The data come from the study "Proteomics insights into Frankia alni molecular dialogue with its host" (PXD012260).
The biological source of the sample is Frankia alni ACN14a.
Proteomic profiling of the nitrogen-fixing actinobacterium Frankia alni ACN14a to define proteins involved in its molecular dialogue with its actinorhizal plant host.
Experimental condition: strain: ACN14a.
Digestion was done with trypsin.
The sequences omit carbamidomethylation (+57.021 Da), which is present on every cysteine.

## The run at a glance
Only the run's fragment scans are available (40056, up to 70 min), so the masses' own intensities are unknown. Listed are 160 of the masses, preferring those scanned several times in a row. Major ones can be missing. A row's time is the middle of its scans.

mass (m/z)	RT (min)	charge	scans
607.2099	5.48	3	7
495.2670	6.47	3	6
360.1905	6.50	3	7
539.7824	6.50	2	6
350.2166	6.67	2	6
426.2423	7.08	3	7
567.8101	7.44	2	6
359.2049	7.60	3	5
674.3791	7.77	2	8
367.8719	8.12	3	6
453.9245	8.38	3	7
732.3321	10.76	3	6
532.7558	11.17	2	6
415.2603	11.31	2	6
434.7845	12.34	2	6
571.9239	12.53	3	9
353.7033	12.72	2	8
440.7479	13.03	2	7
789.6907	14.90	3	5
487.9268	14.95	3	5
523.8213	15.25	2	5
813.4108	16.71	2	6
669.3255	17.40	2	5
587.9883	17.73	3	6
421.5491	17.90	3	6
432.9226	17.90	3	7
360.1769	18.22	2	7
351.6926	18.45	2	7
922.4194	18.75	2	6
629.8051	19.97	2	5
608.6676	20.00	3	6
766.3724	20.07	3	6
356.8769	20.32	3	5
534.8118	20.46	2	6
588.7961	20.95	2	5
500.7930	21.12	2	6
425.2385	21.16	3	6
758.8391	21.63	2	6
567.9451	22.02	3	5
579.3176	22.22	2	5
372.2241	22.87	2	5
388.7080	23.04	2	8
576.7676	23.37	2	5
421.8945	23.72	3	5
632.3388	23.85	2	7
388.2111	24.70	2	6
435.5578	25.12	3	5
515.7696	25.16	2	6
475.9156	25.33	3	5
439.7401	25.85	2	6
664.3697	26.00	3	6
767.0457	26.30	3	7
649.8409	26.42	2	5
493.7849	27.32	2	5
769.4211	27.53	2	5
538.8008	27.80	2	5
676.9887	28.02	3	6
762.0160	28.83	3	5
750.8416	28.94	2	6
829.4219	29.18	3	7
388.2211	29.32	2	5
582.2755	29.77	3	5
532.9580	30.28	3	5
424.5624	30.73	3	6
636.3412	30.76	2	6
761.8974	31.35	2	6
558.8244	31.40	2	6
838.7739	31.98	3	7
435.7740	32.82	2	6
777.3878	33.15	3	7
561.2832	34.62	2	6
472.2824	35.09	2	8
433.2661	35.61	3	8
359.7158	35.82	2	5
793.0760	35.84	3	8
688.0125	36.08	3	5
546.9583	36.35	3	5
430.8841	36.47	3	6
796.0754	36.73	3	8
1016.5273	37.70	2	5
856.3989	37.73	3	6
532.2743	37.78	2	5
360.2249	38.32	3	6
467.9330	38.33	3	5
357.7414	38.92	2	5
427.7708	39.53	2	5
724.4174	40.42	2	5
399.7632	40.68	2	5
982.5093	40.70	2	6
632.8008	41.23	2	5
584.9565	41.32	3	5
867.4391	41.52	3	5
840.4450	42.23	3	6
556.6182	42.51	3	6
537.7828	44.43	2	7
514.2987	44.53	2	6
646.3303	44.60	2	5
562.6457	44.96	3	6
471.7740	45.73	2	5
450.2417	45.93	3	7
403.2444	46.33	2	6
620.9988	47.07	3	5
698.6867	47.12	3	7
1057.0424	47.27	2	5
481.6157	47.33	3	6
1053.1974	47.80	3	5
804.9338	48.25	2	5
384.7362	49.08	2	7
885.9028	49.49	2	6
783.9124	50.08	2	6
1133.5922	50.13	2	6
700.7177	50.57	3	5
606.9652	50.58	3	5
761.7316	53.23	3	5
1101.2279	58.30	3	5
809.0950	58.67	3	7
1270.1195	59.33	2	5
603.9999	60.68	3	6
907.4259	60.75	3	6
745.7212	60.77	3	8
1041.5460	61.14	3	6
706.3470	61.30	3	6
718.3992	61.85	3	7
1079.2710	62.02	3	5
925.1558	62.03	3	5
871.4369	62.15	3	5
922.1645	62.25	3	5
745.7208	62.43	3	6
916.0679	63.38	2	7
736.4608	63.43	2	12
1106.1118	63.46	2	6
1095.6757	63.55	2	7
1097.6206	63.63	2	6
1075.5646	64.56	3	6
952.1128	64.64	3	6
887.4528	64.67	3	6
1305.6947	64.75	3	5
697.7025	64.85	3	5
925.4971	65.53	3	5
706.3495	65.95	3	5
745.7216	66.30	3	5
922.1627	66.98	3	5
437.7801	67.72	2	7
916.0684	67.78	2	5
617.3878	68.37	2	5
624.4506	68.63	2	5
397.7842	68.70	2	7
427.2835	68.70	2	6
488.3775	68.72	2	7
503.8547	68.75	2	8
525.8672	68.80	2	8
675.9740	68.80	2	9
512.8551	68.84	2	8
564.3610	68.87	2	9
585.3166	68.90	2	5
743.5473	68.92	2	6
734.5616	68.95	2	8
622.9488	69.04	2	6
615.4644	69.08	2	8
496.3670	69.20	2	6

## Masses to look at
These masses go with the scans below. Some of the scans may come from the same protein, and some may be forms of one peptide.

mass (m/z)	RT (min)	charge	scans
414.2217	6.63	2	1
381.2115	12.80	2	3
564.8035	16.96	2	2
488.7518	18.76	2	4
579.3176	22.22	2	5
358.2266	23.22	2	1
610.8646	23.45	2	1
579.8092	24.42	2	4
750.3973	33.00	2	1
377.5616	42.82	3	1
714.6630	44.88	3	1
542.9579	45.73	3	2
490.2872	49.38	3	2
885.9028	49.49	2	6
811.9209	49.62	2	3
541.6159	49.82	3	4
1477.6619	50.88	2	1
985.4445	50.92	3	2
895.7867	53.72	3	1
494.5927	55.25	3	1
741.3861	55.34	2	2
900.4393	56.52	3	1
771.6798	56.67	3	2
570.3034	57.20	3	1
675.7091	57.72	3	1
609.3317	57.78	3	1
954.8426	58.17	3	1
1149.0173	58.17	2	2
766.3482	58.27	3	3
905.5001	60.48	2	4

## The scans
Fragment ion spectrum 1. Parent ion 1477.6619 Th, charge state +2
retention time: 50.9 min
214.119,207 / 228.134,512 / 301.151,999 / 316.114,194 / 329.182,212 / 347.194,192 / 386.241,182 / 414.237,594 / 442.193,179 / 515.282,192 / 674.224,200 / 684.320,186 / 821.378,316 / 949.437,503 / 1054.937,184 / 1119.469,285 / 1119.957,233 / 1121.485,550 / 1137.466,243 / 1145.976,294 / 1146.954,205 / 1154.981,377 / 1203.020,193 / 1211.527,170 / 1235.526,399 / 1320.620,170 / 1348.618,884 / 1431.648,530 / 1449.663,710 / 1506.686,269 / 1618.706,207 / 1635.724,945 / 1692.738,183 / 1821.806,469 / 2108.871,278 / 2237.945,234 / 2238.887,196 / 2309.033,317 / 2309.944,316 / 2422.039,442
Annotation: {"347.194": "y3 +NLT", "442.193": "b5", "684.320": "b7 +IE", "821.378": "b8 +H", "949.437": "b9 +Q", "1121.485": "b11 +GD", "1235.526": "b12 +N", "1348.618": "b13 +L", "1449.663": "b14 +T", "1506.686": "b15 +G", "1635.724": "b16 +E", "1692.738": "b17 +G", "1821.806": "b18 +E", "2108.871": "b21 +GDD", "1054.937": "b21(2+)", "2237.945": "b22 +E", "1119.469": "b22(2+)", "1154.981": "b23(2+) +A", "2422.039": "b24 +I", "1211.527": "b24(2+)", "329.182": "y3-H2O", "515.282": "y5-H2O", "1431.648": "b14-H2O", "1618.706": "b16-NH3", "1145.976": "b23-H2O(2+)", "1203.020": "b24-NH3(2+)", "1320.620": "a13", "214.119": "VN internal", "228.134": "NL internal", "301.151": "SVN internal", "316.114": "EGE internal", "414.237": "ISVN internal"}
Top candidate: SPEGAIEHQGDNLTGEGEGDDEAISVNLT, probability 99%

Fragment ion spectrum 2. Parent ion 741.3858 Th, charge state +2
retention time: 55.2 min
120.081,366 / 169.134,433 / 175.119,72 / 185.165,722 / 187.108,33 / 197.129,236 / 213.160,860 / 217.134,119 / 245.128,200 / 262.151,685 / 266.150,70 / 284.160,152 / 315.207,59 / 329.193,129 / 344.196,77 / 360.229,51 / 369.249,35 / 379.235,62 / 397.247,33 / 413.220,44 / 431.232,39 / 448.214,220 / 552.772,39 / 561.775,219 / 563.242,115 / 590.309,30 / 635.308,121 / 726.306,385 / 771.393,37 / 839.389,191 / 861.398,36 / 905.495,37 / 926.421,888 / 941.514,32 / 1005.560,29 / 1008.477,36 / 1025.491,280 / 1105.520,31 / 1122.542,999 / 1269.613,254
Annotation: {"175.119": "y1 +R", "262.151": "y2 +S", "448.214": "y4 +AD", "563.242": "y5 +D", "726.306": "y6 +Y", "839.389": "y7 +I", "926.421": "y8 +S", "1025.491": "y9 +V", "1122.542": "y10 +P", "561.775": "y10(2+)", "1269.613": "y11 +F", "635.308": "y11(2+)", "213.160": "b2 +IV", "360.229": "b3 +F", "1105.520": "y10-NH3", "552.772": "y10-H2O(2+)", "185.165": "a2", "169.134": "PV-CO internal", "187.108": "VS internal", "197.129": "PV internal", "217.134": "FP-CO internal", "245.128": "FP internal", "266.150": "PVS-H2O internal", "284.160": "PVS internal", "344.196": "VFP internal", "397.247": "PVSI internal", "431.232": "FPVS internal", "120.081": "immonium F"}
Top candidate: IVFPVSIYDADSR, probability 99%

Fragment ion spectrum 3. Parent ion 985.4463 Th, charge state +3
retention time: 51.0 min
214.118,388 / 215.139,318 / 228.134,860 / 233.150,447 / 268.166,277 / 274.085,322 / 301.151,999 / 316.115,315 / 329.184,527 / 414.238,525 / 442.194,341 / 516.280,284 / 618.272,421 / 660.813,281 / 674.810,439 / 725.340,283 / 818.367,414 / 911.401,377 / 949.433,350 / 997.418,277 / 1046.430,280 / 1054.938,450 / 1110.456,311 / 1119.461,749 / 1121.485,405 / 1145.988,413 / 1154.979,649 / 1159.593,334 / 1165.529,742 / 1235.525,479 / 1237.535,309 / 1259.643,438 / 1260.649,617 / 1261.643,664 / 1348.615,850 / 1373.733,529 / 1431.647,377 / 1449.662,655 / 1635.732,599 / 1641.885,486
The same neutral mass as scan 1, at another charge and at about the same time. The peaks in common include scan 1's b11, b12, b13, b14, b16, b21(2+), b22(2+) and b23(2+).
Annotation: {"233.150": "y2 +LT", "442.194": "b5", "949.433": "b9", "1121.485": "b11 +GD", "1235.525": "b12 +N", "618.272": "b12(2+)", "1348.615": "b13 +L", "674.810": "b13(2+)", "1449.662": "b14 +T", "725.340": "b14(2+)", "1635.732": "b16 +GE", "818.367": "b16(2+)", "911.401": "b18(2+) +GE", "997.418": "b20(2+) +GD", "1054.938": "b21(2+) +D", "1119.461": "b22(2+) +E", "1154.979": "b23(2+) +A", "215.139": "y2-H2O", "329.184": "y3-H2O", "1431.647": "b14-H2O", "1046.430": "b21-NH3(2+)", "1110.456": "b22-H2O(2+)", "214.118": "VN internal", "228.134": "NL internal", "301.151": "SVN internal", "316.115": "EGE internal", "414.238": "ISVN internal"}
Top candidate: SPEGAIEHQGDNLTGEGEGDDEAISVNLT, probability 90%

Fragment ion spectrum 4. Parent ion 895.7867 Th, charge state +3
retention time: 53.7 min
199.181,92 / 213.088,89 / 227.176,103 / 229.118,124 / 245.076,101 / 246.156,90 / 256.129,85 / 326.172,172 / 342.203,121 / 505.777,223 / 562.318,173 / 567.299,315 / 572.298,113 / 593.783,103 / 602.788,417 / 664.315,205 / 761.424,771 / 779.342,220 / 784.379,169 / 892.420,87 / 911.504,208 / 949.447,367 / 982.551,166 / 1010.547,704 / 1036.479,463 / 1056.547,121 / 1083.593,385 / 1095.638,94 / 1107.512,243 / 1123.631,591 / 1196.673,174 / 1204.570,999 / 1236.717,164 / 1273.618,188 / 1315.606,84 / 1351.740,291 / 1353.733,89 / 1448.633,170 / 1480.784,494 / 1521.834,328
Annotation: {"664.315": "y6", "779.342": "y7 +D", "892.420": "y8 +L", "949.447": "y9 +G", "1036.479": "y10 +S", "1107.512": "y11 +A", "1204.570": "y12 +P", "602.788": "y12(2+)", "1448.633": "y14 +DE", "572.298": "b5", "784.379": "b7 +PD", "1010.547": "b9 +IL", "505.777": "b9(2+)", "1123.631": "b10 +L", "562.318": "b10(2+)", "1236.717": "b11 +L", "1351.740": "b12 +D", "1480.784": "b13 +E", "593.783": "y12-H2O(2+)", "1315.606": "y13-H2O", "326.172": "b6-H2O(2+)", "982.551": "a9", "1095.638": "a10", "199.181": "IL-CO internal", "213.088": "PD internal", "227.176": "IL internal", "229.118": "DI internal", "245.076": "DE internal", "256.129": "PAS internal", "342.203": "DIL internal"}
Top candidate: ALCARPDILLLDEPASGLDSEETAK with an M+1 precursor, probability 99%

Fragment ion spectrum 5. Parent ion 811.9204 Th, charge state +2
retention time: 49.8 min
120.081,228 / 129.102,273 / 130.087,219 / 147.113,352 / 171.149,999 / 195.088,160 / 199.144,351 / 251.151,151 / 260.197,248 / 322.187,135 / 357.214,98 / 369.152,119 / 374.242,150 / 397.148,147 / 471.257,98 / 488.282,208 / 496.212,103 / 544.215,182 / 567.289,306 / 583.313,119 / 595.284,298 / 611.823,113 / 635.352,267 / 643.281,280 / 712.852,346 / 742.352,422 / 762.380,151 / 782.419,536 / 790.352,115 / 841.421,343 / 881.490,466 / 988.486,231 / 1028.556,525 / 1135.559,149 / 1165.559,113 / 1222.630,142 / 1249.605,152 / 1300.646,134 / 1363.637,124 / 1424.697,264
Annotation: {"147.113": "y1 +K", "260.197": "y2 +L", "374.242": "y3 +N", "488.282": "y4 +N", "635.352": "y5 +F", "782.419": "y6 +F", "881.490": "y7 +V", "1028.556": "y8 +F", "583.313": "y9(2+) +H", "1222.630": "y10 +G", "611.823": "y10(2+)", "1424.697": "y12 +SD", "712.852": "y12(2+)", "762.380": "y13(2+) +V", "199.144": "b2 +VV", "595.284": "b6", "742.352": "b7 +F", "841.421": "b8 +V", "988.486": "b9 +F", "1135.559": "b10 +F", "1249.605": "b11 +N", "1363.637": "b12 +N", "129.102": "y1-H2O", "130.087": "y1-NH3", "357.214": "y3-NH3", "471.257": "y4-NH3", "171.149": "a2", "567.289": "a6", "195.088": "GH internal", "397.148": "SDGH internal", "120.081": "immonium F"}
Top candidate: VVSDGHFVFFNNLK, probability 99%

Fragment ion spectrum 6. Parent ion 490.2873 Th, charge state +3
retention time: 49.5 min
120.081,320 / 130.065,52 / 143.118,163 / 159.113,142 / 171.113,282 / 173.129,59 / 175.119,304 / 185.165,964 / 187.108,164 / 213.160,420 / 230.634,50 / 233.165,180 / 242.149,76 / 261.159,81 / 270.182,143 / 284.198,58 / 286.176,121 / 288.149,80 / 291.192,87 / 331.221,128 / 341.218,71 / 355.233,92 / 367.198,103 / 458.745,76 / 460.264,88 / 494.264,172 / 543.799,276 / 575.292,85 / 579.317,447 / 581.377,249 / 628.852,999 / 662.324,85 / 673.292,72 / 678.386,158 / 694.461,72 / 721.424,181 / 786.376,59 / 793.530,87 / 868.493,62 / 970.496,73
Annotation: {"175.119": "y1 +R", "331.221": "y2 +R", "460.264": "y3 +E", "230.634": "y3(2+)", "575.292": "y4 +D", "288.149": "y4(2+)", "458.745": "y7(2+) +LLD", "494.264": "y8(2+) +A", "543.799": "y9(2+) +V", "579.317": "y10(2+) +A", "628.852": "y11(2+) +V", "678.386": "y12(2+) +V", "213.160": "b2 +LV", "673.292": "y5-NH3", "786.376": "y6-NH3", "970.496": "y8-NH3", "185.165": "a2", "143.118": "VA-CO internal", "171.113": "VA internal", "242.149": "AVA internal", "270.182": "VVA internal", "284.198": "VAL internal", "341.218": "VAVA internal", "355.233": "AVAL internal"}
Top candidate: LVVAVALLDDERR, probability 99%

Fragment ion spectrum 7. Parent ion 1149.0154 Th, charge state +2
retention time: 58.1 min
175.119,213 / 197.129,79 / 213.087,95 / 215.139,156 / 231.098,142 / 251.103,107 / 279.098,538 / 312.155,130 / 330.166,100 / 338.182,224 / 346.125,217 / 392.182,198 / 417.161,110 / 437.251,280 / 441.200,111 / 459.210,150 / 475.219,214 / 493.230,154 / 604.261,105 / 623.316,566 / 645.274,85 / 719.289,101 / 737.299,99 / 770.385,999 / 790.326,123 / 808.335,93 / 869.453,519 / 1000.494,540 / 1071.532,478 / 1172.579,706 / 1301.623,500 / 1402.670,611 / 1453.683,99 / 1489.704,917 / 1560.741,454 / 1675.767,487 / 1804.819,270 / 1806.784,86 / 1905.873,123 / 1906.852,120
Annotation: {"175.119": "y1 +R", "338.182": "y2 +Y", "437.251": "y3 +V", "623.316": "y5 +GE", "770.385": "y6 +F", "869.453": "y7 +V", "1000.494": "y8 +M", "1071.532": "y9 +A", "1172.579": "y10 +T", "1301.623": "y11 +E", "1402.670": "y12 +T", "1489.704": "y13 +S", "1560.741": "y14 +A", "1675.767": "y15 +D", "1804.819": "y16 +E", "1905.873": "y17 +T", "279.098": "b2 +YD", "392.182": "b3 +L", "493.230": "b4 +T", "737.299": "b6 +ED", "808.335": "b7 +A", "475.219": "b4-H2O", "604.261": "b5-H2O", "719.289": "b6-H2O", "790.326": "b7-H2O", "251.103": "a2", "197.129": "LT-H2O internal", "213.087": "TE-H2O internal", "215.139": "LT internal", "231.098": "TE internal", "312.155": "DLT-H2O internal", "330.166": "DLT internal", "346.125": "TED internal", "417.161": "TEDA internal", "459.210": "DLTE internal"}
Top candidate: YDLTEDASTETAMVFGEVYR, probability 99%

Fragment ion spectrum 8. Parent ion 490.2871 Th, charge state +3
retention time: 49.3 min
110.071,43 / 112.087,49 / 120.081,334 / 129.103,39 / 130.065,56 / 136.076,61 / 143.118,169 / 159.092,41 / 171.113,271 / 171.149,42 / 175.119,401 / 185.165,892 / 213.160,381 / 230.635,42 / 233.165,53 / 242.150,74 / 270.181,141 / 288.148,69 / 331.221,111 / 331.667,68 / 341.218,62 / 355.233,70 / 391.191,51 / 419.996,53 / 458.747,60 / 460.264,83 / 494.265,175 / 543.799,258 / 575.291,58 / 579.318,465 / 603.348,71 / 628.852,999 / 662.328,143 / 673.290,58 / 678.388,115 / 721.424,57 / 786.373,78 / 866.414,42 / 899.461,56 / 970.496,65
The same precursor as scan 6 and at about the same time. The peaks in common include scan 6's y4, y4(2+), y7(2+), y8(2+), y9(2+), y10(2+), y11(2+) and y12(2+).
Annotation: {"175.119": "y1 +R", "331.221": "y2 +R", "460.264": "y3 +E", "230.635": "y3(2+)", "575.291": "y4 +D", "288.148": "y4(2+)", "458.747": "y7(2+) +LLD", "494.265": "y8(2+) +A", "543.799": "y9(2+) +V", "579.318": "y10(2+) +A", "628.852": "y11(2+) +V", "678.388": "y12(2+) +V", "213.160": "b2 +LV", "673.290": "y5-NH3", "786.373": "y6-NH3", "899.461": "y7-NH3", "970.496": "y8-NH3", "185.165": "a2", "143.118": "VA-CO internal", "171.113": "VA internal", "242.150": "AVA internal", "270.181": "VVA internal", "341.218": "VAVA internal", "355.233": "AVAL internal", "112.087": "immonium R-NH3"}
Top candidate: LVVAVALLDDERR, probability 99%

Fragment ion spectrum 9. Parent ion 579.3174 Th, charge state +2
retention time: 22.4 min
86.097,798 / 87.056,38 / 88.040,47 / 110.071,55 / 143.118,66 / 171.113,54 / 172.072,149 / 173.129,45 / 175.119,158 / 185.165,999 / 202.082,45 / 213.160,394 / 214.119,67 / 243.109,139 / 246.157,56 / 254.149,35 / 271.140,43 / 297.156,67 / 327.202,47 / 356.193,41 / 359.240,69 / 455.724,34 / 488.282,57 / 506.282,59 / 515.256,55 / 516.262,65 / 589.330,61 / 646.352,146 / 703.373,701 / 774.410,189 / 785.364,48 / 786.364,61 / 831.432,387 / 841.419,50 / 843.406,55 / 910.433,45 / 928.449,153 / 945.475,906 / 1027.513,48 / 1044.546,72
Annotation: {"175.119": "y1 +R", "246.157": "y2 +A", "359.240": "y3 +I", "488.282": "y4 +E", "589.330": "y5 +T", "646.352": "y6 +G", "703.373": "y7 +G", "774.410": "y8 +A", "831.432": "y9 +G", "945.475": "y10 +N", "1044.546": "y11 +V", "213.160": "b2 +IV", "327.202": "b3 +N", "928.449": "y10-NH3", "1027.513": "y11-NH3", "185.165": "a2", "172.072": "NG internal", "214.119": "VN internal", "243.109": "NGA internal", "271.140": "VNG internal", "86.097": "immonium L/I", "87.056": "immonium N"}
Top candidate: IVNGAGGTEIAR, probability 99%

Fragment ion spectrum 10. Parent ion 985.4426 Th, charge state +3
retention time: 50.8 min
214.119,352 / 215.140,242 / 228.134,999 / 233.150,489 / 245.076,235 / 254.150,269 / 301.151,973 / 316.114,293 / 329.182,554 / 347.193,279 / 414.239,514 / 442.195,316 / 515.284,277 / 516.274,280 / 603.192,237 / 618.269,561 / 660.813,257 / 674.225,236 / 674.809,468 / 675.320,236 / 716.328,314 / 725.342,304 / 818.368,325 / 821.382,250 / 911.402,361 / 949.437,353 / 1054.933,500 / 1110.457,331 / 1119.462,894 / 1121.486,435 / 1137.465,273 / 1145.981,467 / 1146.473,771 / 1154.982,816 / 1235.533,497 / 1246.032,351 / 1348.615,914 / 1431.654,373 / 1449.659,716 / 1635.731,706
Same neutral mass as scan 1, at another charge and at about the same time. Recurring here: scan 1's b12, b13, b14, b16, b21(2+), b22(2+), b23(2+) and y3.
Annotation: {"233.150": "y2 +LT", "347.193": "y3 +N", "442.195": "b5", "821.382": "b8 +IEH", "949.437": "b9 +Q", "1121.486": "b11 +GD", "1235.533": "b12 +N", "618.269": "b12(2+)", "1348.615": "b13 +L", "674.809": "b13(2+)", "1449.659": "b14 +T", "725.342": "b14(2+)", "1635.731": "b16 +GE", "818.368": "b16(2+)", "911.402": "b18(2+) +GE", "1054.933": "b21(2+) +GDD", "1119.462": "b22(2+) +E", "1154.982": "b23(2+) +A", "215.140": "y2-H2O", "329.182": "y3-H2O", "515.284": "y5-H2O", "516.274": "y5-NH3", "1431.654": "b14-H2O", "716.328": "b14-H2O(2+)", "1110.457": "b22-H2O(2+)", "1145.981": "b23-H2O(2+)", "1146.473": "b23-NH3(2+)", "1246.032": "b25-H2O(2+)", "214.119": "VN internal", "228.134": "NL internal", "245.076": "DE internal", "301.151": "SVN internal", "316.114": "EGE internal", "414.239": "ISVN internal"}
Top candidate: SPEGAIEHQGDNLTGEGEGDDEAISVNLT, probability 99%

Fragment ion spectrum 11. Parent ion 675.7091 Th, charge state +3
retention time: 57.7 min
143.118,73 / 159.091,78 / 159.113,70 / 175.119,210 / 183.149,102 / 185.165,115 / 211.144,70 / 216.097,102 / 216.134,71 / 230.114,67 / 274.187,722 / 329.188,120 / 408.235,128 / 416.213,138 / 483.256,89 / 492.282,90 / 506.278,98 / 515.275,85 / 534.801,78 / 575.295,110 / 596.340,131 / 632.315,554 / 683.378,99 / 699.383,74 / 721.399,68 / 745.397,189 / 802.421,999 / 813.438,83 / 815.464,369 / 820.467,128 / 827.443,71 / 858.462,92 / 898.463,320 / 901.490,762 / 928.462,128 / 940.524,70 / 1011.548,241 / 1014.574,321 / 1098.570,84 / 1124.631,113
Annotation: {"175.119": "y1 +R", "274.187": "y2 +V", "575.295": "y4 +WD", "632.315": "y5 +G", "745.397": "y6 +L", "802.421": "y7 +G", "901.490": "y8 +V", "1014.574": "y9 +L", "216.134": "b2 +SK", "416.213": "b4 +EA", "683.378": "b7 +PGL", "898.463": "b9 +TN", "1011.548": "b10 +I", "506.278": "b10(2+)", "1124.631": "b11 +L", "216.097": "TN internal", "483.256": "PGLTN internal", "596.340": "PGLTNI internal", "159.091": "immonium W"}
Top candidate: SKEAPGLTNILVGLGWDVR, probability 99%

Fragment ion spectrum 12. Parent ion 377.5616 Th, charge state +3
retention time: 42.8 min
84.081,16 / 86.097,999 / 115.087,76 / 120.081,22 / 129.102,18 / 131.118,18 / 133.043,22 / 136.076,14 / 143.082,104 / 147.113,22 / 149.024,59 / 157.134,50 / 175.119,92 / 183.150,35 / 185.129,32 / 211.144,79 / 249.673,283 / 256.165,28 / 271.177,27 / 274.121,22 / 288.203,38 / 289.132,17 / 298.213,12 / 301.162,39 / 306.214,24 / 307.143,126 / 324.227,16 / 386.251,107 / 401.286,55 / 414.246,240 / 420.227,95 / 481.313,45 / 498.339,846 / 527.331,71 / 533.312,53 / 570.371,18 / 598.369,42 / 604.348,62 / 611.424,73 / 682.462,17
Annotation: {"147.113": "y1 +K", "307.143": "y2 +C", "420.227": "y3 +L", "533.312": "y4 +L", "604.348": "y5 +A", "301.162": "b3 +RSG", "414.246": "b4 +L", "527.331": "b5 +I", "598.369": "b6 +A", "129.102": "y1-H2O", "289.132": "y2-H2O", "386.251": "a4", "570.371": "a6", "157.134": "IA-CO internal", "185.129": "IA internal", "274.121": "LC internal", "298.213": "LIA internal", "84.081": "immonium K-NH3", "86.097": "immonium L/I", "133.043": "immonium C(cam)"}
Top candidate: RSGLIALLCK, probability 99%
Probably mixed in: AAIPLLR, 2+, precursor 377.25. Ions: b2 143.082, y1 175.119, b3 256.165, y2 288.203, y3 401.286, y4 498.339, y5 611.424, y6 682.462

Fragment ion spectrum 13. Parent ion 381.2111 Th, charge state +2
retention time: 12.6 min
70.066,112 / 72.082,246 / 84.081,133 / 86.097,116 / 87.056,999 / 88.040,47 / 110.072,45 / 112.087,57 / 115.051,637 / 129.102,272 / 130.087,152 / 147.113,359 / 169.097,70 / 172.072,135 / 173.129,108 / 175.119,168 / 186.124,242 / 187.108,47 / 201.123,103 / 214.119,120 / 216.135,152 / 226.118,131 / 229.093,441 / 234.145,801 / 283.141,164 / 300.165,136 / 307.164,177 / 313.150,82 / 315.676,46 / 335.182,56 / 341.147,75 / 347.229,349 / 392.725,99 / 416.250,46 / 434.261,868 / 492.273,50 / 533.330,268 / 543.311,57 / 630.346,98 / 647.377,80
Annotation: {"147.113": "y1 +K", "234.145": "y2 +S", "347.229": "y3 +L", "434.261": "y4 +S", "533.330": "y5 +V", "647.377": "y6 +N", "115.051": "b2 +GG", "229.093": "b3 +N", "129.102": "y1-H2O", "130.087": "y1-NH3", "216.135": "y2-H2O", "416.250": "y4-H2O", "630.346": "y6-NH3", "315.676": "y6-NH3(2+)", "87.056": "a2", "169.097": "VS-H2O internal", "172.072": "GN internal", "173.129": "SL-CO internal", "186.124": "NV-CO internal", "187.108": "VS internal", "201.123": "SL internal", "214.119": "NV internal", "72.082": "immonium V", "84.081": "immonium K-NH3", "86.097": "immonium L/I"}
Top candidate: GGNVSLSK, probability 99%

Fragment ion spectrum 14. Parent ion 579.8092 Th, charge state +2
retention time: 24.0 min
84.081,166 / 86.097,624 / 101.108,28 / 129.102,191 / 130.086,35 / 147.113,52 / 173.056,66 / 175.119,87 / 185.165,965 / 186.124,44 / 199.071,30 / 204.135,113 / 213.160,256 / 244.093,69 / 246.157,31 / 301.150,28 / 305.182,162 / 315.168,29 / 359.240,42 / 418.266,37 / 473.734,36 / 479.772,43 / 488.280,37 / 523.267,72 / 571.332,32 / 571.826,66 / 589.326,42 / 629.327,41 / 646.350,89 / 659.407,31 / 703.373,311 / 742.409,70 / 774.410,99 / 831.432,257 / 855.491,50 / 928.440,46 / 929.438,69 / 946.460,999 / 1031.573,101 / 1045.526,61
Relative to scan 9, the neutral mass is about 0.98 Da heavier. Shared peaks include scan 9's y2, y3, y4, y5, y6, y7, y8 and y9. Moved by the same mass: that scan's y10 to 946.460, y11 to 1045.526.
Annotation: {"175.119": "y1 +R", "246.157": "y2 +A", "359.240": "y3 +I", "488.280": "y4 +E", "589.326": "y5 +T", "646.350": "y6 +G", "703.373": "y7 +G", "774.410": "y8 +A", "831.432": "y9 +G", "946.460": "y10 +N[+0.9840]", "473.734": "y10(2+)", "1045.526": "y11 +V", "523.267": "y11(2+)", "213.160": "b2 +IV", "629.327": "y6-NH3", "315.168": "y6-NH3(2+)", "928.440": "y10-H2O", "929.438": "y10-NH3", "185.165": "a2", "173.056": "N[+0.9840]G internal", "244.093": "N[+0.9840]GA internal", "86.097": "immonium L/I"}
Top candidate: IVN[+0.9840]GAGGTEIAR, probability 99%

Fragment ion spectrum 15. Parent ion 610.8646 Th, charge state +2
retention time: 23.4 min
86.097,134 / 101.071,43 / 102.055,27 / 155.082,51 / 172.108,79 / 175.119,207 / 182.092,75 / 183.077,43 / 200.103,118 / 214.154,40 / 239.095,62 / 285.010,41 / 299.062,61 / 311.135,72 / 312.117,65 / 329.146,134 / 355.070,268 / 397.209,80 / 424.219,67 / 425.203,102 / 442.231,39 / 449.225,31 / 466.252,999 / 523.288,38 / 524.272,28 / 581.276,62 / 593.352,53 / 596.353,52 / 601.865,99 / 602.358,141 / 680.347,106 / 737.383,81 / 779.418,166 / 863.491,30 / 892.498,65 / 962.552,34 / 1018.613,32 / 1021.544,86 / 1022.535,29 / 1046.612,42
Annotation: {"175.119": "y1 +R", "596.353": "y5", "1046.612": "b9", "863.491": "y7-NH3", "962.552": "y8-NH3", "101.071": "a1", "214.154": "a2", "1018.613": "a9", "601.865": "p-H2O(2+)", "602.358": "p-NH3(2+)", "86.097": "immonium L/I"}
Top candidate: QLVQRPNPLR, probability 60%; or none of these, probability 40%
Probably mixed in: QAEIVVDPGHR, 2+, precursor 610.82. Ions: b2 200.103, b3 329.146, b4 442.231, y4 466.252, y5 581.276, y6 680.347, y7 779.418, y8 892.498, y9 1021.544

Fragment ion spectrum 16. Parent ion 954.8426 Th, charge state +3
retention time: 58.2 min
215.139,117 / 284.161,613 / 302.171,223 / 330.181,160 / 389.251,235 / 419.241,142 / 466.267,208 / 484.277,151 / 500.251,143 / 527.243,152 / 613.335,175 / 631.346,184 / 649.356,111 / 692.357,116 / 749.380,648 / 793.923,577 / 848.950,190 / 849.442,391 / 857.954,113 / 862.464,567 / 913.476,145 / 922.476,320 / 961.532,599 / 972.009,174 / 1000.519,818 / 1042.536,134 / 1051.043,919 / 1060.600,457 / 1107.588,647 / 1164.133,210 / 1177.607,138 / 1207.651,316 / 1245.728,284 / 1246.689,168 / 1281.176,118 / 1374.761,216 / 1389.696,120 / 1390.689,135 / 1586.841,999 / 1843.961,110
Annotation: {"389.251": "y3 +ITR", "692.357": "y6 +STD", "749.380": "y7 +G", "862.464": "y8 +L", "961.532": "y9 +V", "1060.600": "y10 +V", "1245.728": "y12 +GK", "1374.761": "y13 +E", "1586.841": "y15 +PD", "793.923": "y15(2+)", "857.954": "y16(2+) +Q", "922.476": "y17(2+) +E", "972.009": "y18(2+) +V", "1000.519": "y19(2+) +G", "1051.043": "y20(2+) +T", "1107.588": "y21(2+) +L", "1164.133": "y22(2+) +L", "1207.651": "y23(2+) +S", "1281.176": "y24(2+) +F", "302.171": "b3 +STL", "649.356": "b6 +FSL", "848.950": "y16-H2O(2+)", "849.442": "y16-NH3(2+)", "913.476": "y17-H2O(2+)", "1042.536": "y20-NH3(2+)", "284.161": "b3-H2O", "631.346": "b6-H2O", "215.139": "TL internal", "527.243": "PDEGK internal"}
Top candidate: STLFSLLTGVEQPDEGKVVLGSTDITR, probability 99%

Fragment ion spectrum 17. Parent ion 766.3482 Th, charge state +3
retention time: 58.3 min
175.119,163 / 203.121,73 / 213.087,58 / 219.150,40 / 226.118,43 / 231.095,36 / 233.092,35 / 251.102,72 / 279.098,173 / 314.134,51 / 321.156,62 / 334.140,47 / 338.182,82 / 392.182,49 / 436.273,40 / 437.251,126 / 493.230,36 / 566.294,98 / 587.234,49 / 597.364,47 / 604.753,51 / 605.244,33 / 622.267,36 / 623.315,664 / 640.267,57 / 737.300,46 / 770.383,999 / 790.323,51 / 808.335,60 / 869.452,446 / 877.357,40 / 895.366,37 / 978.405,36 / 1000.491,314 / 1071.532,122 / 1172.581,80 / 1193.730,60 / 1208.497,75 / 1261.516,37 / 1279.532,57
Same neutral mass as scan 7, at another charge and at about the same time. The peaks in common include scan 7's y2, y3, y5, y6, y7, y8, y9 and y10.
Annotation: {"175.119": "y1 +R", "338.182": "y2 +Y", "437.251": "y3 +V", "566.294": "y4 +E", "623.315": "y5 +G", "770.383": "y6 +F", "869.452": "y7 +V", "1000.491": "y8 +M", "1071.532": "y9 +A", "1172.581": "y10 +T", "279.098": "b2 +YD", "392.182": "b3 +L", "493.230": "b4 +T", "622.267": "b5 +E", "737.300": "b6 +D", "808.335": "b7 +A", "895.366": "b8 +S", "321.156": "y2-NH3", "790.323": "b7-H2O", "877.357": "b8-H2O", "978.405": "b9-H2O", "1208.497": "b11-H2O", "1279.532": "b12-H2O", "251.102": "a2", "334.140": "FGE internal"}
Top candidate: YDLTEDASTETAMVFGEVYR, probability 99%

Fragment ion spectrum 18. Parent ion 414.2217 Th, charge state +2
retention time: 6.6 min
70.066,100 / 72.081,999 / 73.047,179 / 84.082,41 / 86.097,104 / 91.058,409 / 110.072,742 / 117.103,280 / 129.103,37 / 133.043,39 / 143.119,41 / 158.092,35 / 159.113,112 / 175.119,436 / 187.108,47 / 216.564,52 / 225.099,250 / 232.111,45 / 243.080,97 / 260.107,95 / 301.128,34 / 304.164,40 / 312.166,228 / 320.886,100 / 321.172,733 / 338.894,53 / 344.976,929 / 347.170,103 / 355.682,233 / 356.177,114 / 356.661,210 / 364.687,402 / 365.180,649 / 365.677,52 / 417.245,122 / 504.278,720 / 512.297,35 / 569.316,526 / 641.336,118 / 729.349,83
Annotation: {"175.119": "y1 +R", "304.164": "y2 +E", "417.245": "y3 +I", "504.278": "y4 +S", "641.336": "y5 +H", "321.172": "y5(2+)", "364.687": "y6(2+) +S", "187.108": "b2 +VS", "158.092": "y1-NH3", "312.166": "y5-H2O(2+)", "355.682": "y6-H2O(2+)", "356.177": "y6-NH3(2+)", "159.113": "a2", "225.099": "SH internal", "72.081": "immonium V", "86.097": "immonium L/I", "110.072": "immonium H"}
Top candidate: VSHSIER, probability 99%

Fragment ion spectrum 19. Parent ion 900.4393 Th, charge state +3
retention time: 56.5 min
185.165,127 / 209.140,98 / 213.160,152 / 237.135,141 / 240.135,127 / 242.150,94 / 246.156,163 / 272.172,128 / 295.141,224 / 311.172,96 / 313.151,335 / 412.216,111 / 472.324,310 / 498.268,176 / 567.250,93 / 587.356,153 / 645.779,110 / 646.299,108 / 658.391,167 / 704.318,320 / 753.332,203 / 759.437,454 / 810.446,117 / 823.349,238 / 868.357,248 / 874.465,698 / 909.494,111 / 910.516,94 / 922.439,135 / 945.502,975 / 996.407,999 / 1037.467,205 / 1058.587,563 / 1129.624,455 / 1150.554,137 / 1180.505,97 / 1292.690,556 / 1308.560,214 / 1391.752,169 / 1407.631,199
Annotation: {"246.156": "y2 +AR", "472.324": "y4 +LL", "587.356": "y5 +D", "658.391": "y6 +A", "759.437": "y7 +T", "874.465": "y8 +D", "945.502": "y9 +A", "1058.587": "y10 +L", "1129.624": "y11 +A", "1292.690": "y12 +Y", "1391.752": "y13 +V", "237.135": "b2 +HV", "567.250": "b6", "753.332": "b7 +W", "868.357": "b8 +D", "1180.505": "b11 +QPS", "1308.560": "b12 +Q", "1407.631": "b13 +V", "704.318": "b13(2+)", "645.779": "b12-H2O(2+)", "209.140": "a2", "295.141": "QPS-H2O internal", "313.151": "QPS internal"}
Top candidate: HVADSGWDQPSQVYALADTADLLAR, probability 99%

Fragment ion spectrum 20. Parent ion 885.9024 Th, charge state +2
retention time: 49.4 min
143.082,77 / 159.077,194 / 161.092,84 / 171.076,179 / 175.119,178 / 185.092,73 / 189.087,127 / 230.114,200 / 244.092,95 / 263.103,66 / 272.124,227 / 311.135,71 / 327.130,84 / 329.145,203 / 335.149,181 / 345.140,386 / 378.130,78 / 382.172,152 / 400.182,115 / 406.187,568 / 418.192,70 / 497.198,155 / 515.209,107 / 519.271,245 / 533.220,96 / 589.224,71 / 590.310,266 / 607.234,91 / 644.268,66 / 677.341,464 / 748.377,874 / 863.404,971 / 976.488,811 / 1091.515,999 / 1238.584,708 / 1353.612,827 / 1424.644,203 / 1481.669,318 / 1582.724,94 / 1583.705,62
Annotation: {"175.119": "y1 +R", "335.149": "y2 +C", "406.187": "y3 +A", "519.271": "y4 +I", "590.310": "y5 +A", "677.341": "y6 +S", "748.377": "y7 +A", "863.404": "y8 +D", "976.488": "y9 +L", "1091.515": "y10 +D", "1238.584": "y11 +F", "1353.612": "y12 +D", "1424.644": "y13 +A", "1481.669": "y14 +G", "1582.724": "y15 +T", "189.087": "b2 +ST", "418.192": "b5 +TGA", "533.220": "b6 +D", "171.076": "b2-H2O", "272.124": "b3-H2O", "329.145": "b4-H2O", "400.182": "b5-H2O", "515.209": "b6-H2O", "161.092": "a2", "159.077": "TG internal", "230.114": "TGA internal", "244.092": "GAD internal", "263.103": "DF internal", "345.140": "TGAD internal", "378.130": "DFD internal"}
Top candidate: STTGADFDLDASAIACR, probability 99%

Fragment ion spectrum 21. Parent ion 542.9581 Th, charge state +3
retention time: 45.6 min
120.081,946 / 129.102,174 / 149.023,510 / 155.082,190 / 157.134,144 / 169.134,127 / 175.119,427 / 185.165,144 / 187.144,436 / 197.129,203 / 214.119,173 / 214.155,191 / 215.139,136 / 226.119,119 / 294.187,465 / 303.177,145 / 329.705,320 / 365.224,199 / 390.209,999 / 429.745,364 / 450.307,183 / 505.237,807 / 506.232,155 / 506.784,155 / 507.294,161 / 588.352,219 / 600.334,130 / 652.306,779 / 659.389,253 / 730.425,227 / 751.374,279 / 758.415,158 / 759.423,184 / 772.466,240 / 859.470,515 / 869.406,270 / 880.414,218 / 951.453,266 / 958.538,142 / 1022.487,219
Annotation: {"175.119": "y1 +R", "303.177": "y3 +GA", "390.209": "y4 +S", "505.237": "y5 +D", "652.306": "y6 +F", "751.374": "y7 +V", "880.414": "y8 +E", "951.453": "y9 +A", "1022.487": "y10 +A", "450.307": "b4-H2O", "588.352": "b5-NH3", "294.187": "b5-H2O(2+)", "659.389": "b6-NH3", "329.705": "b6-H2O(2+)", "730.425": "b7-NH3", "365.224": "b7-H2O(2+)", "859.470": "b8-NH3", "429.745": "b8-H2O(2+)", "958.538": "b9-NH3", "214.155": "a2", "120.081": "immonium F"}
Top candidate: QLILHAAEVFDSGAR, probability 99%

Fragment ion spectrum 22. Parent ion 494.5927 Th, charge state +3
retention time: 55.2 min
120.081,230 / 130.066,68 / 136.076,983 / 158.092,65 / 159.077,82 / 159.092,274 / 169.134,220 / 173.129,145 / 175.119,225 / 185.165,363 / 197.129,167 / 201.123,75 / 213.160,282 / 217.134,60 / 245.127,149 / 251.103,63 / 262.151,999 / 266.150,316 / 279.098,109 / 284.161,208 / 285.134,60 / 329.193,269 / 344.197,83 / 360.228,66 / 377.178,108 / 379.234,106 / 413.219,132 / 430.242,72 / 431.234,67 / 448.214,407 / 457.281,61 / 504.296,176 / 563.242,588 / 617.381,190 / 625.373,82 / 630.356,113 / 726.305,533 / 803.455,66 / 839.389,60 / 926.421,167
The same neutral mass as scan 2, at another charge and at about the same time. Shared peaks include scan 2's b3, y1, y2, y4, y5, y6, y7 and y8.
Annotation: {"175.119": "y1 +R", "262.151": "y2 +S", "377.178": "y3 +D", "448.214": "y4 +A", "563.242": "y5 +D", "726.305": "y6 +Y", "839.389": "y7 +I", "926.421": "y8 +S", "213.160": "b2 +IV", "360.228": "b3 +F", "457.281": "b4 +P", "158.092": "y1-NH3", "245.127": "y2-NH3", "625.373": "b6-H2O", "185.165": "a2", "169.134": "PV-CO internal", "173.129": "SI-CO internal", "197.129": "PV internal", "201.123": "SI internal", "251.103": "YD-CO internal", "266.150": "PVS-H2O internal", "279.098": "YD internal", "284.161": "PVS internal", "344.197": "VFP internal", "120.081": "immonium F", "136.076": "immonium Y"}
Top candidate: IVFPVSIYDADSR, probability 99%

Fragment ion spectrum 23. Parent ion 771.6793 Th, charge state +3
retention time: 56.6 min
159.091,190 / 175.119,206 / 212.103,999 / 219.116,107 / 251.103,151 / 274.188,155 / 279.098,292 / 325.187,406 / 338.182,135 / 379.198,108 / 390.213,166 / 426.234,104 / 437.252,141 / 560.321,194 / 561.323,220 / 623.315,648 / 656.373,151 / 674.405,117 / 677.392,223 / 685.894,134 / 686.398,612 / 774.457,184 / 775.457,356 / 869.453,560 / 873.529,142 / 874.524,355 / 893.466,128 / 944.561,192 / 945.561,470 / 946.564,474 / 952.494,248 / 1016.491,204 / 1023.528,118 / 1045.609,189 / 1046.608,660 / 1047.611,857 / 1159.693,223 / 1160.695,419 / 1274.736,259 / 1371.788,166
Compared with scan 17, the neutral mass is about 15.99 Da heavier. Shared peaks include that scan's b2, y1, y2, y3, y5 and y7. Shifted by that mass: scan 17's y8 to 1016.491.
Annotation: {"175.119": "y1 +R", "338.182": "y2 +Y", "437.252": "y3 +V", "623.315": "y5 +GE", "869.453": "y7 +VF", "1016.491": "y8 +M[+15.9949]", "279.098": "b2 +YD", "952.494": "y8-CH4SO", "1023.528": "y9-CH4SO", "251.103": "a2"}
Top candidate: YDLTEDASTETAM[+15.9949]VFGEVYR, probability 90%
Probably mixed in: VAPNLTAVTIGLGWK, 2+, precursor 770.45. Ions: y3 390.213, y5 560.321, y9 944.561, y10 1045.609

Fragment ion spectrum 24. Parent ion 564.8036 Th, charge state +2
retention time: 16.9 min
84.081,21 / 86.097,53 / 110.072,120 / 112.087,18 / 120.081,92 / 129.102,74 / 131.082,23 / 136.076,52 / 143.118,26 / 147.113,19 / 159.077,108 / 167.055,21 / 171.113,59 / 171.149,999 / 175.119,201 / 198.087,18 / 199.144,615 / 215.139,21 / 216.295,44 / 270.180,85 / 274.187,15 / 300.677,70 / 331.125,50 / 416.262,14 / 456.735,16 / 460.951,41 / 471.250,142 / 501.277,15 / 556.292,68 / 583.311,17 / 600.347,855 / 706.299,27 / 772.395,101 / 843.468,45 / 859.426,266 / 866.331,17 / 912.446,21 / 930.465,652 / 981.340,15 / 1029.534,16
Annotation: {"175.119": "y1 +R", "274.187": "y2 +V", "600.347": "y5 +PQT", "300.677": "y5(2+)", "772.395": "y7 +GD", "859.426": "y8 +S", "930.465": "y9 +A", "1029.534": "y10 +V", "199.144": "b2 +VV", "270.180": "b3 +A", "912.446": "y9-H2O", "456.735": "y9-H2O(2+)", "171.149": "a2", "556.292": "p-NH3(2+)", "131.082": "AS-CO internal", "143.118": "VA-CO internal", "159.077": "AS internal", "171.113": "VA internal", "331.125": "ASGD internal", "112.087": "immonium R-NH3"}
Top candidate: VVASGDPQTVR, probability 99%

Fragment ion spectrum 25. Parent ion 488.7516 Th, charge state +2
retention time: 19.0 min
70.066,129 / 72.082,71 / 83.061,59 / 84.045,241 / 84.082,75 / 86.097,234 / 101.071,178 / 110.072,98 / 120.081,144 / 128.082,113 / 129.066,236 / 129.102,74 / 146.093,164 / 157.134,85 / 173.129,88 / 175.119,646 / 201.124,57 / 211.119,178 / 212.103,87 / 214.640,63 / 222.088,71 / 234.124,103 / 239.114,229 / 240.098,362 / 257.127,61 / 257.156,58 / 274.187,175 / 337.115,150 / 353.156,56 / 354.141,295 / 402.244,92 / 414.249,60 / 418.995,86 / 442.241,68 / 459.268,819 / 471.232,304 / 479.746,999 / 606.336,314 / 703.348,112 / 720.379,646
Annotation: {"175.119": "y1 +R", "274.187": "y2 +V", "402.244": "y3 +Q", "459.268": "y4 +G", "606.336": "y5 +F", "720.379": "y6 +N", "257.127": "b2 +QQ", "442.241": "y4-NH3", "703.348": "y6-NH3", "239.114": "b2-H2O", "240.098": "b2-NH3", "353.156": "b3-H2O", "354.141": "b3-NH3", "101.071": "a1", "479.746": "p-H2O(2+)", "72.082": "immonium V", "84.045": "immonium Q-NH3", "120.081": "immonium F"}
Top candidate: QQNFGQVR, probability 99%

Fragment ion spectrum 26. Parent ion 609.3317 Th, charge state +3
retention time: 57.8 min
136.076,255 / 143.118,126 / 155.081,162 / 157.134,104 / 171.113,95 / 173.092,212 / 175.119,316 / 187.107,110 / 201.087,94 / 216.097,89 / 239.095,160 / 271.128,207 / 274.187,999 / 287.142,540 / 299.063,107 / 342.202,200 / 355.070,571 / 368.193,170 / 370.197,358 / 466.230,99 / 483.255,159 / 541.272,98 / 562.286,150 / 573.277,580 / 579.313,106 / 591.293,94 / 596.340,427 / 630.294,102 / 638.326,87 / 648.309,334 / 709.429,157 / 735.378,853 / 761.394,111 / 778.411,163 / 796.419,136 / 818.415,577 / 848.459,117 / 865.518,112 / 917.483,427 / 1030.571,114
Annotation: {"175.119": "y1 +R", "274.187": "y2 +V", "591.293": "y4 +W[+15.9949]D", "648.309": "y5 +G", "761.394": "y6 +L", "818.415": "y7 +G", "917.483": "y8 +V", "1030.571": "y9 +L", "201.087": "b2 +EA", "796.419": "b8", "573.277": "y4-H2O", "287.142": "y4-H2O(2+)", "630.294": "y5-H2O", "778.411": "b8-H2O", "173.092": "a2", "143.118": "GL-CO internal", "155.081": "PG internal", "171.113": "GL internal", "216.097": "TN internal", "483.255": "PGLTN internal", "596.340": "PGLTNI internal"}
Top candidate: EAPGLTNILVGLGW[+15.9949]DVR, probability 75%; or none of these, probability 25%

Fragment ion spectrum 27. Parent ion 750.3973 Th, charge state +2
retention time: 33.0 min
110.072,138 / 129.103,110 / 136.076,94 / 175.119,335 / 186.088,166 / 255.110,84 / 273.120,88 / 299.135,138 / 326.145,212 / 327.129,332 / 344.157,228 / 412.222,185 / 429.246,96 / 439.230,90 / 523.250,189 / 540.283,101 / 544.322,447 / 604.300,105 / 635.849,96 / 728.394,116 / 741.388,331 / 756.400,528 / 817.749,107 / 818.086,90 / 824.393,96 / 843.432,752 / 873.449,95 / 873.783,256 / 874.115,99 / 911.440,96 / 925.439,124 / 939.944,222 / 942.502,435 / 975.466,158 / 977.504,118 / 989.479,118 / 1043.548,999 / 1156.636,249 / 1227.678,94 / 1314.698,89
Annotation: {"175.119": "y1 +R", "544.322": "y5", "756.400": "y7 +PD", "843.432": "y8 +S", "942.502": "y9 +V", "1043.548": "y10 +T", "1156.636": "y11 +I", "1227.678": "y12 +A", "1314.698": "y13 +S", "186.088": "b2 +QG", "273.120": "b3 +S", "344.157": "b4 +A", "255.110": "b3-H2O", "326.145": "b4-H2O", "327.129": "b4-NH3", "439.230": "b5-H2O", "540.283": "b6-H2O", "741.388": "p-H2O(2+)"}
Top candidate: QGSAITVSPDGQAIR, probability 99%

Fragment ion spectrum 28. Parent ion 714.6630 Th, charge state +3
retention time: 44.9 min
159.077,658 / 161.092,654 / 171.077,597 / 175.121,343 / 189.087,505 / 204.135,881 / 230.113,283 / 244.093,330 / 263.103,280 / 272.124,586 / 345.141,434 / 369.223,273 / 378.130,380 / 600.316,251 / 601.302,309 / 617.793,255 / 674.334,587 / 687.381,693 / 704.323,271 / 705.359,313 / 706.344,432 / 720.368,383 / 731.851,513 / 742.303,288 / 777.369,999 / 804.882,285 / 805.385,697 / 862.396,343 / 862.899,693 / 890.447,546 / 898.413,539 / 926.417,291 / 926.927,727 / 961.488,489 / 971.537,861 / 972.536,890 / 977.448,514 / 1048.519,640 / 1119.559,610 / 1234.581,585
Compared with scan 20, the neutral mass is about 371.18 Da heavier. Recurring here: scan 20's b2. Shifted by that mass: that scan's y3 to 777.369 (y7 here), y4 to 890.447 (y8 here), y5 to 961.488 (y9 here), y6 to 1048.519 (y10 here), y7 to 1119.559 (y11 here).
Annotation: {"204.135": "y2 +GK", "777.369": "y7", "890.447": "y8 +I", "961.488": "y9 +A", "1048.519": "y10 +S", "1119.559": "y11 +A", "1234.581": "y12 +D", "617.793": "y12(2+)", "674.334": "y13(2+) +L", "731.851": "y14(2+) +D", "805.385": "y15(2+) +F", "862.899": "y16(2+) +D", "898.413": "y17(2+) +A", "926.927": "y18(2+) +G", "977.448": "y19(2+) +T", "189.087": "b2 +ST", "171.077": "b2-H2O", "272.124": "b3-H2O", "161.092": "a2", "159.077": "TG internal", "230.113": "TGA internal", "244.093": "GAD internal", "263.103": "DF internal", "345.141": "TGAD internal", "378.130": "DFD internal"}
Top candidate: STTGADFDLDASAIACRADGK, probability 99%

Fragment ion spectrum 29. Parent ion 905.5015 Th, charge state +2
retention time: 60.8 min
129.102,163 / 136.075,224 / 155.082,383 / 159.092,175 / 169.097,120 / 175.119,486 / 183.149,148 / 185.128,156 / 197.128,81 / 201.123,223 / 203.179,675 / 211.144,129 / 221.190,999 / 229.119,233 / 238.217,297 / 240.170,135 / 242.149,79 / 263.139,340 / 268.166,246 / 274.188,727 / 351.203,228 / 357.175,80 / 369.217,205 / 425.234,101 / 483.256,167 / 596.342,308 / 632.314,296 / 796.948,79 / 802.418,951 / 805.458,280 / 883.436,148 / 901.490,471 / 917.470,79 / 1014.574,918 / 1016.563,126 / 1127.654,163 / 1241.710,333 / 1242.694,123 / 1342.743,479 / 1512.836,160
Compared with scan 11, this peptide measures about 215.12 Da lighter. Shared peaks include that scan's y1, y2, y5, y7, y8 and y9.
Annotation: {"175.119": "y1 +R", "274.188": "y2 +V", "632.314": "y5 +GWD", "802.418": "y7 +GL", "901.490": "y8 +V", "1014.574": "y9 +L", "1127.654": "y10 +I", "1241.710": "y11 +N", "1342.743": "y12 +T", "805.458": "y15(2+) +PGL", "796.948": "y15-NH3(2+)", "155.082": "PG internal", "169.097": "AP internal", "268.166": "PGL internal", "483.256": "PGLTN internal", "596.342": "PGLTNI internal", "159.092": "immonium W"}
Top candidate: EAPGLTNILVGLGWDVR, probability 90%

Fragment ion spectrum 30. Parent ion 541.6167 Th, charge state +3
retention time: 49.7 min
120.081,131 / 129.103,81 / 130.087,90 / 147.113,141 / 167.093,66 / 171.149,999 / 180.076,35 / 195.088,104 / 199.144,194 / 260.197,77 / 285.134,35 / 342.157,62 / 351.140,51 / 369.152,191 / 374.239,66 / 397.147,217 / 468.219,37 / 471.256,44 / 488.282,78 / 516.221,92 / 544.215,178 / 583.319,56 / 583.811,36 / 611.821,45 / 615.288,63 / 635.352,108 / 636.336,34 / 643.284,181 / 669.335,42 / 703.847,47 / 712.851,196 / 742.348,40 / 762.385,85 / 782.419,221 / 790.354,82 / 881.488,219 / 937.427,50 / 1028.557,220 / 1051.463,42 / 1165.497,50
The same neutral mass as scan 5, in a different charge state and at about the same time. The peaks in common include scan 5's y4, y5, y6, y7, y8, y10(2+), y12(2+) and y13(2+).
Annotation: {"147.113": "y1 +K", "260.197": "y2 +L", "374.239": "y3 +N", "488.282": "y4 +N", "635.352": "y5 +F", "782.419": "y6 +F", "881.488": "y7 +V", "1028.557": "y8 +F", "611.821": "y10(2+) +GH", "669.335": "y11(2+) +D", "712.851": "y12(2+) +S", "762.385": "y13(2+) +V", "199.144": "b2 +VV", "742.348": "b7", "129.103": "y1-H2O", "130.087": "y1-NH3", "471.256": "y4-NH3", "703.847": "y12-H2O(2+)", "171.149": "a2", "167.093": "GH-CO internal", "195.088": "GH internal", "285.134": "HF internal", "342.157": "GHF internal", "397.147": "SDGH internal", "120.081": "immonium F"}
Top candidate: VVSDGHFVFFNNLK, probability 99%

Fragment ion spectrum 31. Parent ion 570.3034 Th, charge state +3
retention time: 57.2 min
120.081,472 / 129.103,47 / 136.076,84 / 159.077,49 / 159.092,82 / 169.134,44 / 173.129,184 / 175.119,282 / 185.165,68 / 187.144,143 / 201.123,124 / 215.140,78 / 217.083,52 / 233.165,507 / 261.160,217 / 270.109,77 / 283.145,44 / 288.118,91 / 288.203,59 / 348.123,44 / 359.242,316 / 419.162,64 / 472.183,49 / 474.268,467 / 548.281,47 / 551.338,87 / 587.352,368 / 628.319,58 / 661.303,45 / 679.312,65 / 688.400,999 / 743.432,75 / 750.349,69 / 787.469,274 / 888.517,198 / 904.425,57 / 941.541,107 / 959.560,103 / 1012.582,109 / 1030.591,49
Annotation: {"175.119": "y1 +R", "288.203": "y2 +I", "359.242": "y3 +A", "474.268": "y4 +D", "587.352": "y5 +L", "688.400": "y6 +T", "787.469": "y7 +V", "888.517": "y8 +T", "959.560": "y9 +A", "1030.591": "y10 +A", "261.160": "b2 +LF", "679.312": "b6", "750.349": "b7 +A", "941.541": "y9-H2O", "1012.582": "y10-H2O", "661.303": "b6-H2O", "904.425": "b9-H2O", "233.165": "a2", "159.077": "AS internal", "173.129": "TV-CO internal", "187.144": "TL-CO internal", "201.123": "TV internal", "215.140": "TL internal", "217.083": "SE internal", "270.109": "ASE-H2O internal", "288.118": "ASE internal", "348.123": "SEM internal", "419.162": "ASEM internal", "120.081": "immonium F"}
Top candidate: LFASEMAATVTLDAIR, probability 99%

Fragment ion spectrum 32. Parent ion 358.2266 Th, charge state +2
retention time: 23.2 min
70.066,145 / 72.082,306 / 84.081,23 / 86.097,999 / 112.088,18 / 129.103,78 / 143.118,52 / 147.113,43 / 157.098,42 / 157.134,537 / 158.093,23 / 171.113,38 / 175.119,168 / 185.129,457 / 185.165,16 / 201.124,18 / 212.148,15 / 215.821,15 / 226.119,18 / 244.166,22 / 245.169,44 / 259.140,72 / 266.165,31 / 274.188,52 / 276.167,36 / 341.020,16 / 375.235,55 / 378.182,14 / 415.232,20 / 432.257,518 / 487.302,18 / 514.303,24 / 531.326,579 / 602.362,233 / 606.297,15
Annotation: {"175.119": "y1 +R", "276.167": "y2 +T", "375.235": "y3 +V", "432.257": "y4 +G", "531.326": "y5 +V", "266.165": "y5(2+)", "602.362": "y6 +A", "185.129": "b2 +LA", "158.093": "y1-NH3", "259.140": "y2-NH3", "415.232": "y4-NH3", "514.303": "y5-NH3", "157.134": "a2", "129.103": "VG-CO internal", "143.118": "AV-CO internal", "157.098": "VG internal", "171.113": "AV internal", "201.124": "VT internal", "72.082": "immonium V", "86.097": "immonium L/I", "112.088": "immonium R-NH3"}
Top candidate: LAVGVTR, probability 99%

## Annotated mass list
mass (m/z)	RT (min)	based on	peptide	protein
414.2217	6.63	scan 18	VSHSIER	Branched-chain amino acid ABC transporter, ATP-binding protein (Q0RQN3)
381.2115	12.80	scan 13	GGNVSLSK	terE
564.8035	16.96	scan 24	VVASGDPQTVR	Branched-chain amino acid ABC transporter, ATP-binding protein (Q0RQN3)
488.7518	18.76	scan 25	QQNFGQVR	terE
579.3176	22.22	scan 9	IVNGAGGTEIAR	terE
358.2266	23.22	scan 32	LAVGVTR	Uncharacterized protein (Q0RD22)
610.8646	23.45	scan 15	QLVQRPNPLR (uncertain)	Acyl-CoA dehydrogenase (Q0RK98), if the peptide is right
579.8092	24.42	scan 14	IVN[+0.9840]GAGGTEIAR	terE
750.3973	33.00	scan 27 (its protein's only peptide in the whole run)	QGSAITVSPDGQAIR	Secreted protein (Q0RS59) (rests on one peptide)
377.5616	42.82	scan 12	RSGLIALLCK	Acyl-CoA dehydrogenase (Q0RK98)
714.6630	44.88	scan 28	STTGADFDLDASAIACRADGK	terE
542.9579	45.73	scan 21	QLILHAAEVFDSGAR	Acyl-CoA dehydrogenase (Q0RK98)
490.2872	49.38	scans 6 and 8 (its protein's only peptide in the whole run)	LVVAVALLDDERR	mutT (rests on one peptide)
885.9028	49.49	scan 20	STTGADFDLDASAIACR	terE
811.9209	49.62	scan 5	VVSDGHFVFFNNLK	terE
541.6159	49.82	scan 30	VVSDGHFVFFNNLK	terE
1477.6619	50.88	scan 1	SPEGAIEHQGDNLTGEGEGDDEAISVNLT	terE
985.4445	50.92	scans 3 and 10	SPEGAIEHQGDNLTGEGEGDDEAISVNLT	terE
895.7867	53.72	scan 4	ALCARPDILLLDEPASGLDSEETAK with an M+1 precursor	Branched-chain amino acid ABC transporter, ATP-binding protein (Q0RQN3)
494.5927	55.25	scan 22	IVFPVSIYDADSR	terE
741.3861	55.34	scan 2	IVFPVSIYDADSR	terE
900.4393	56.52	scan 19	HVADSGWDQPSQVYALADTADLLAR	Uncharacterized protein (Q0RD22)
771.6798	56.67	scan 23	YDLTEDASTETAM[+15.9949]VFGEVYR	terE
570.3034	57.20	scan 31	LFASEMAATVTLDAIR	Acyl-CoA dehydrogenase (Q0RK98)
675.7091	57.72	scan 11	SKEAPGLTNILVGLGWDVR	terE
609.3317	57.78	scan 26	EAPGLTNILVGLGW[+15.9949]DVR (uncertain)	terE, if the peptide is right
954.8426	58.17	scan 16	STLFSLLTGVEQPDEGKVVLGSTDITR	Branched-chain amino acid ABC transporter, ATP-binding protein (Q0RQN3)
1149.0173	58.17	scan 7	YDLTEDASTETAMVFGEVYR	terE
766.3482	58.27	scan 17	YDLTEDASTETAMVFGEVYR	terE
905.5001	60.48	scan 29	EAPGLTNILVGLGWDVR	terE

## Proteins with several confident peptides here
- Scans 1, 2, 3, 5, 7, 9, 10, 11, 13, 14, 17, 20, 22, 23, 25, 28, 29 and 30: 11 peptides of Tellurium resistance protein terE (terE, Q0RDE6). These scans cover residues 8-96, 105-125 and 131-162 of its 191 residues. Scan 26 may belong here too.
- Scans 4, 16, 18 and 24: 4 peptides of Branched-chain amino acid ABC transporter, ATP-binding protein (FRAAL1484, Q0RQN3). These scans cover residues 45-71, 127-133, 183-207 and 247-257 of its 282 residues.
- Scans 12, 21 and 31: 3 peptides of Acyl-CoA dehydrogenase (FRAAL3416, Q0RK98). These scans cover residues 164-173, 301-315 and 325-340 of its 389 residues. Scan 15 may belong here too.
- Scans 19 and 32: 2 peptides of Uncharacterized protein (FRAAL6028, Q0RD22). These scans cover residues 11-35 and 119-125 of its 160 residues.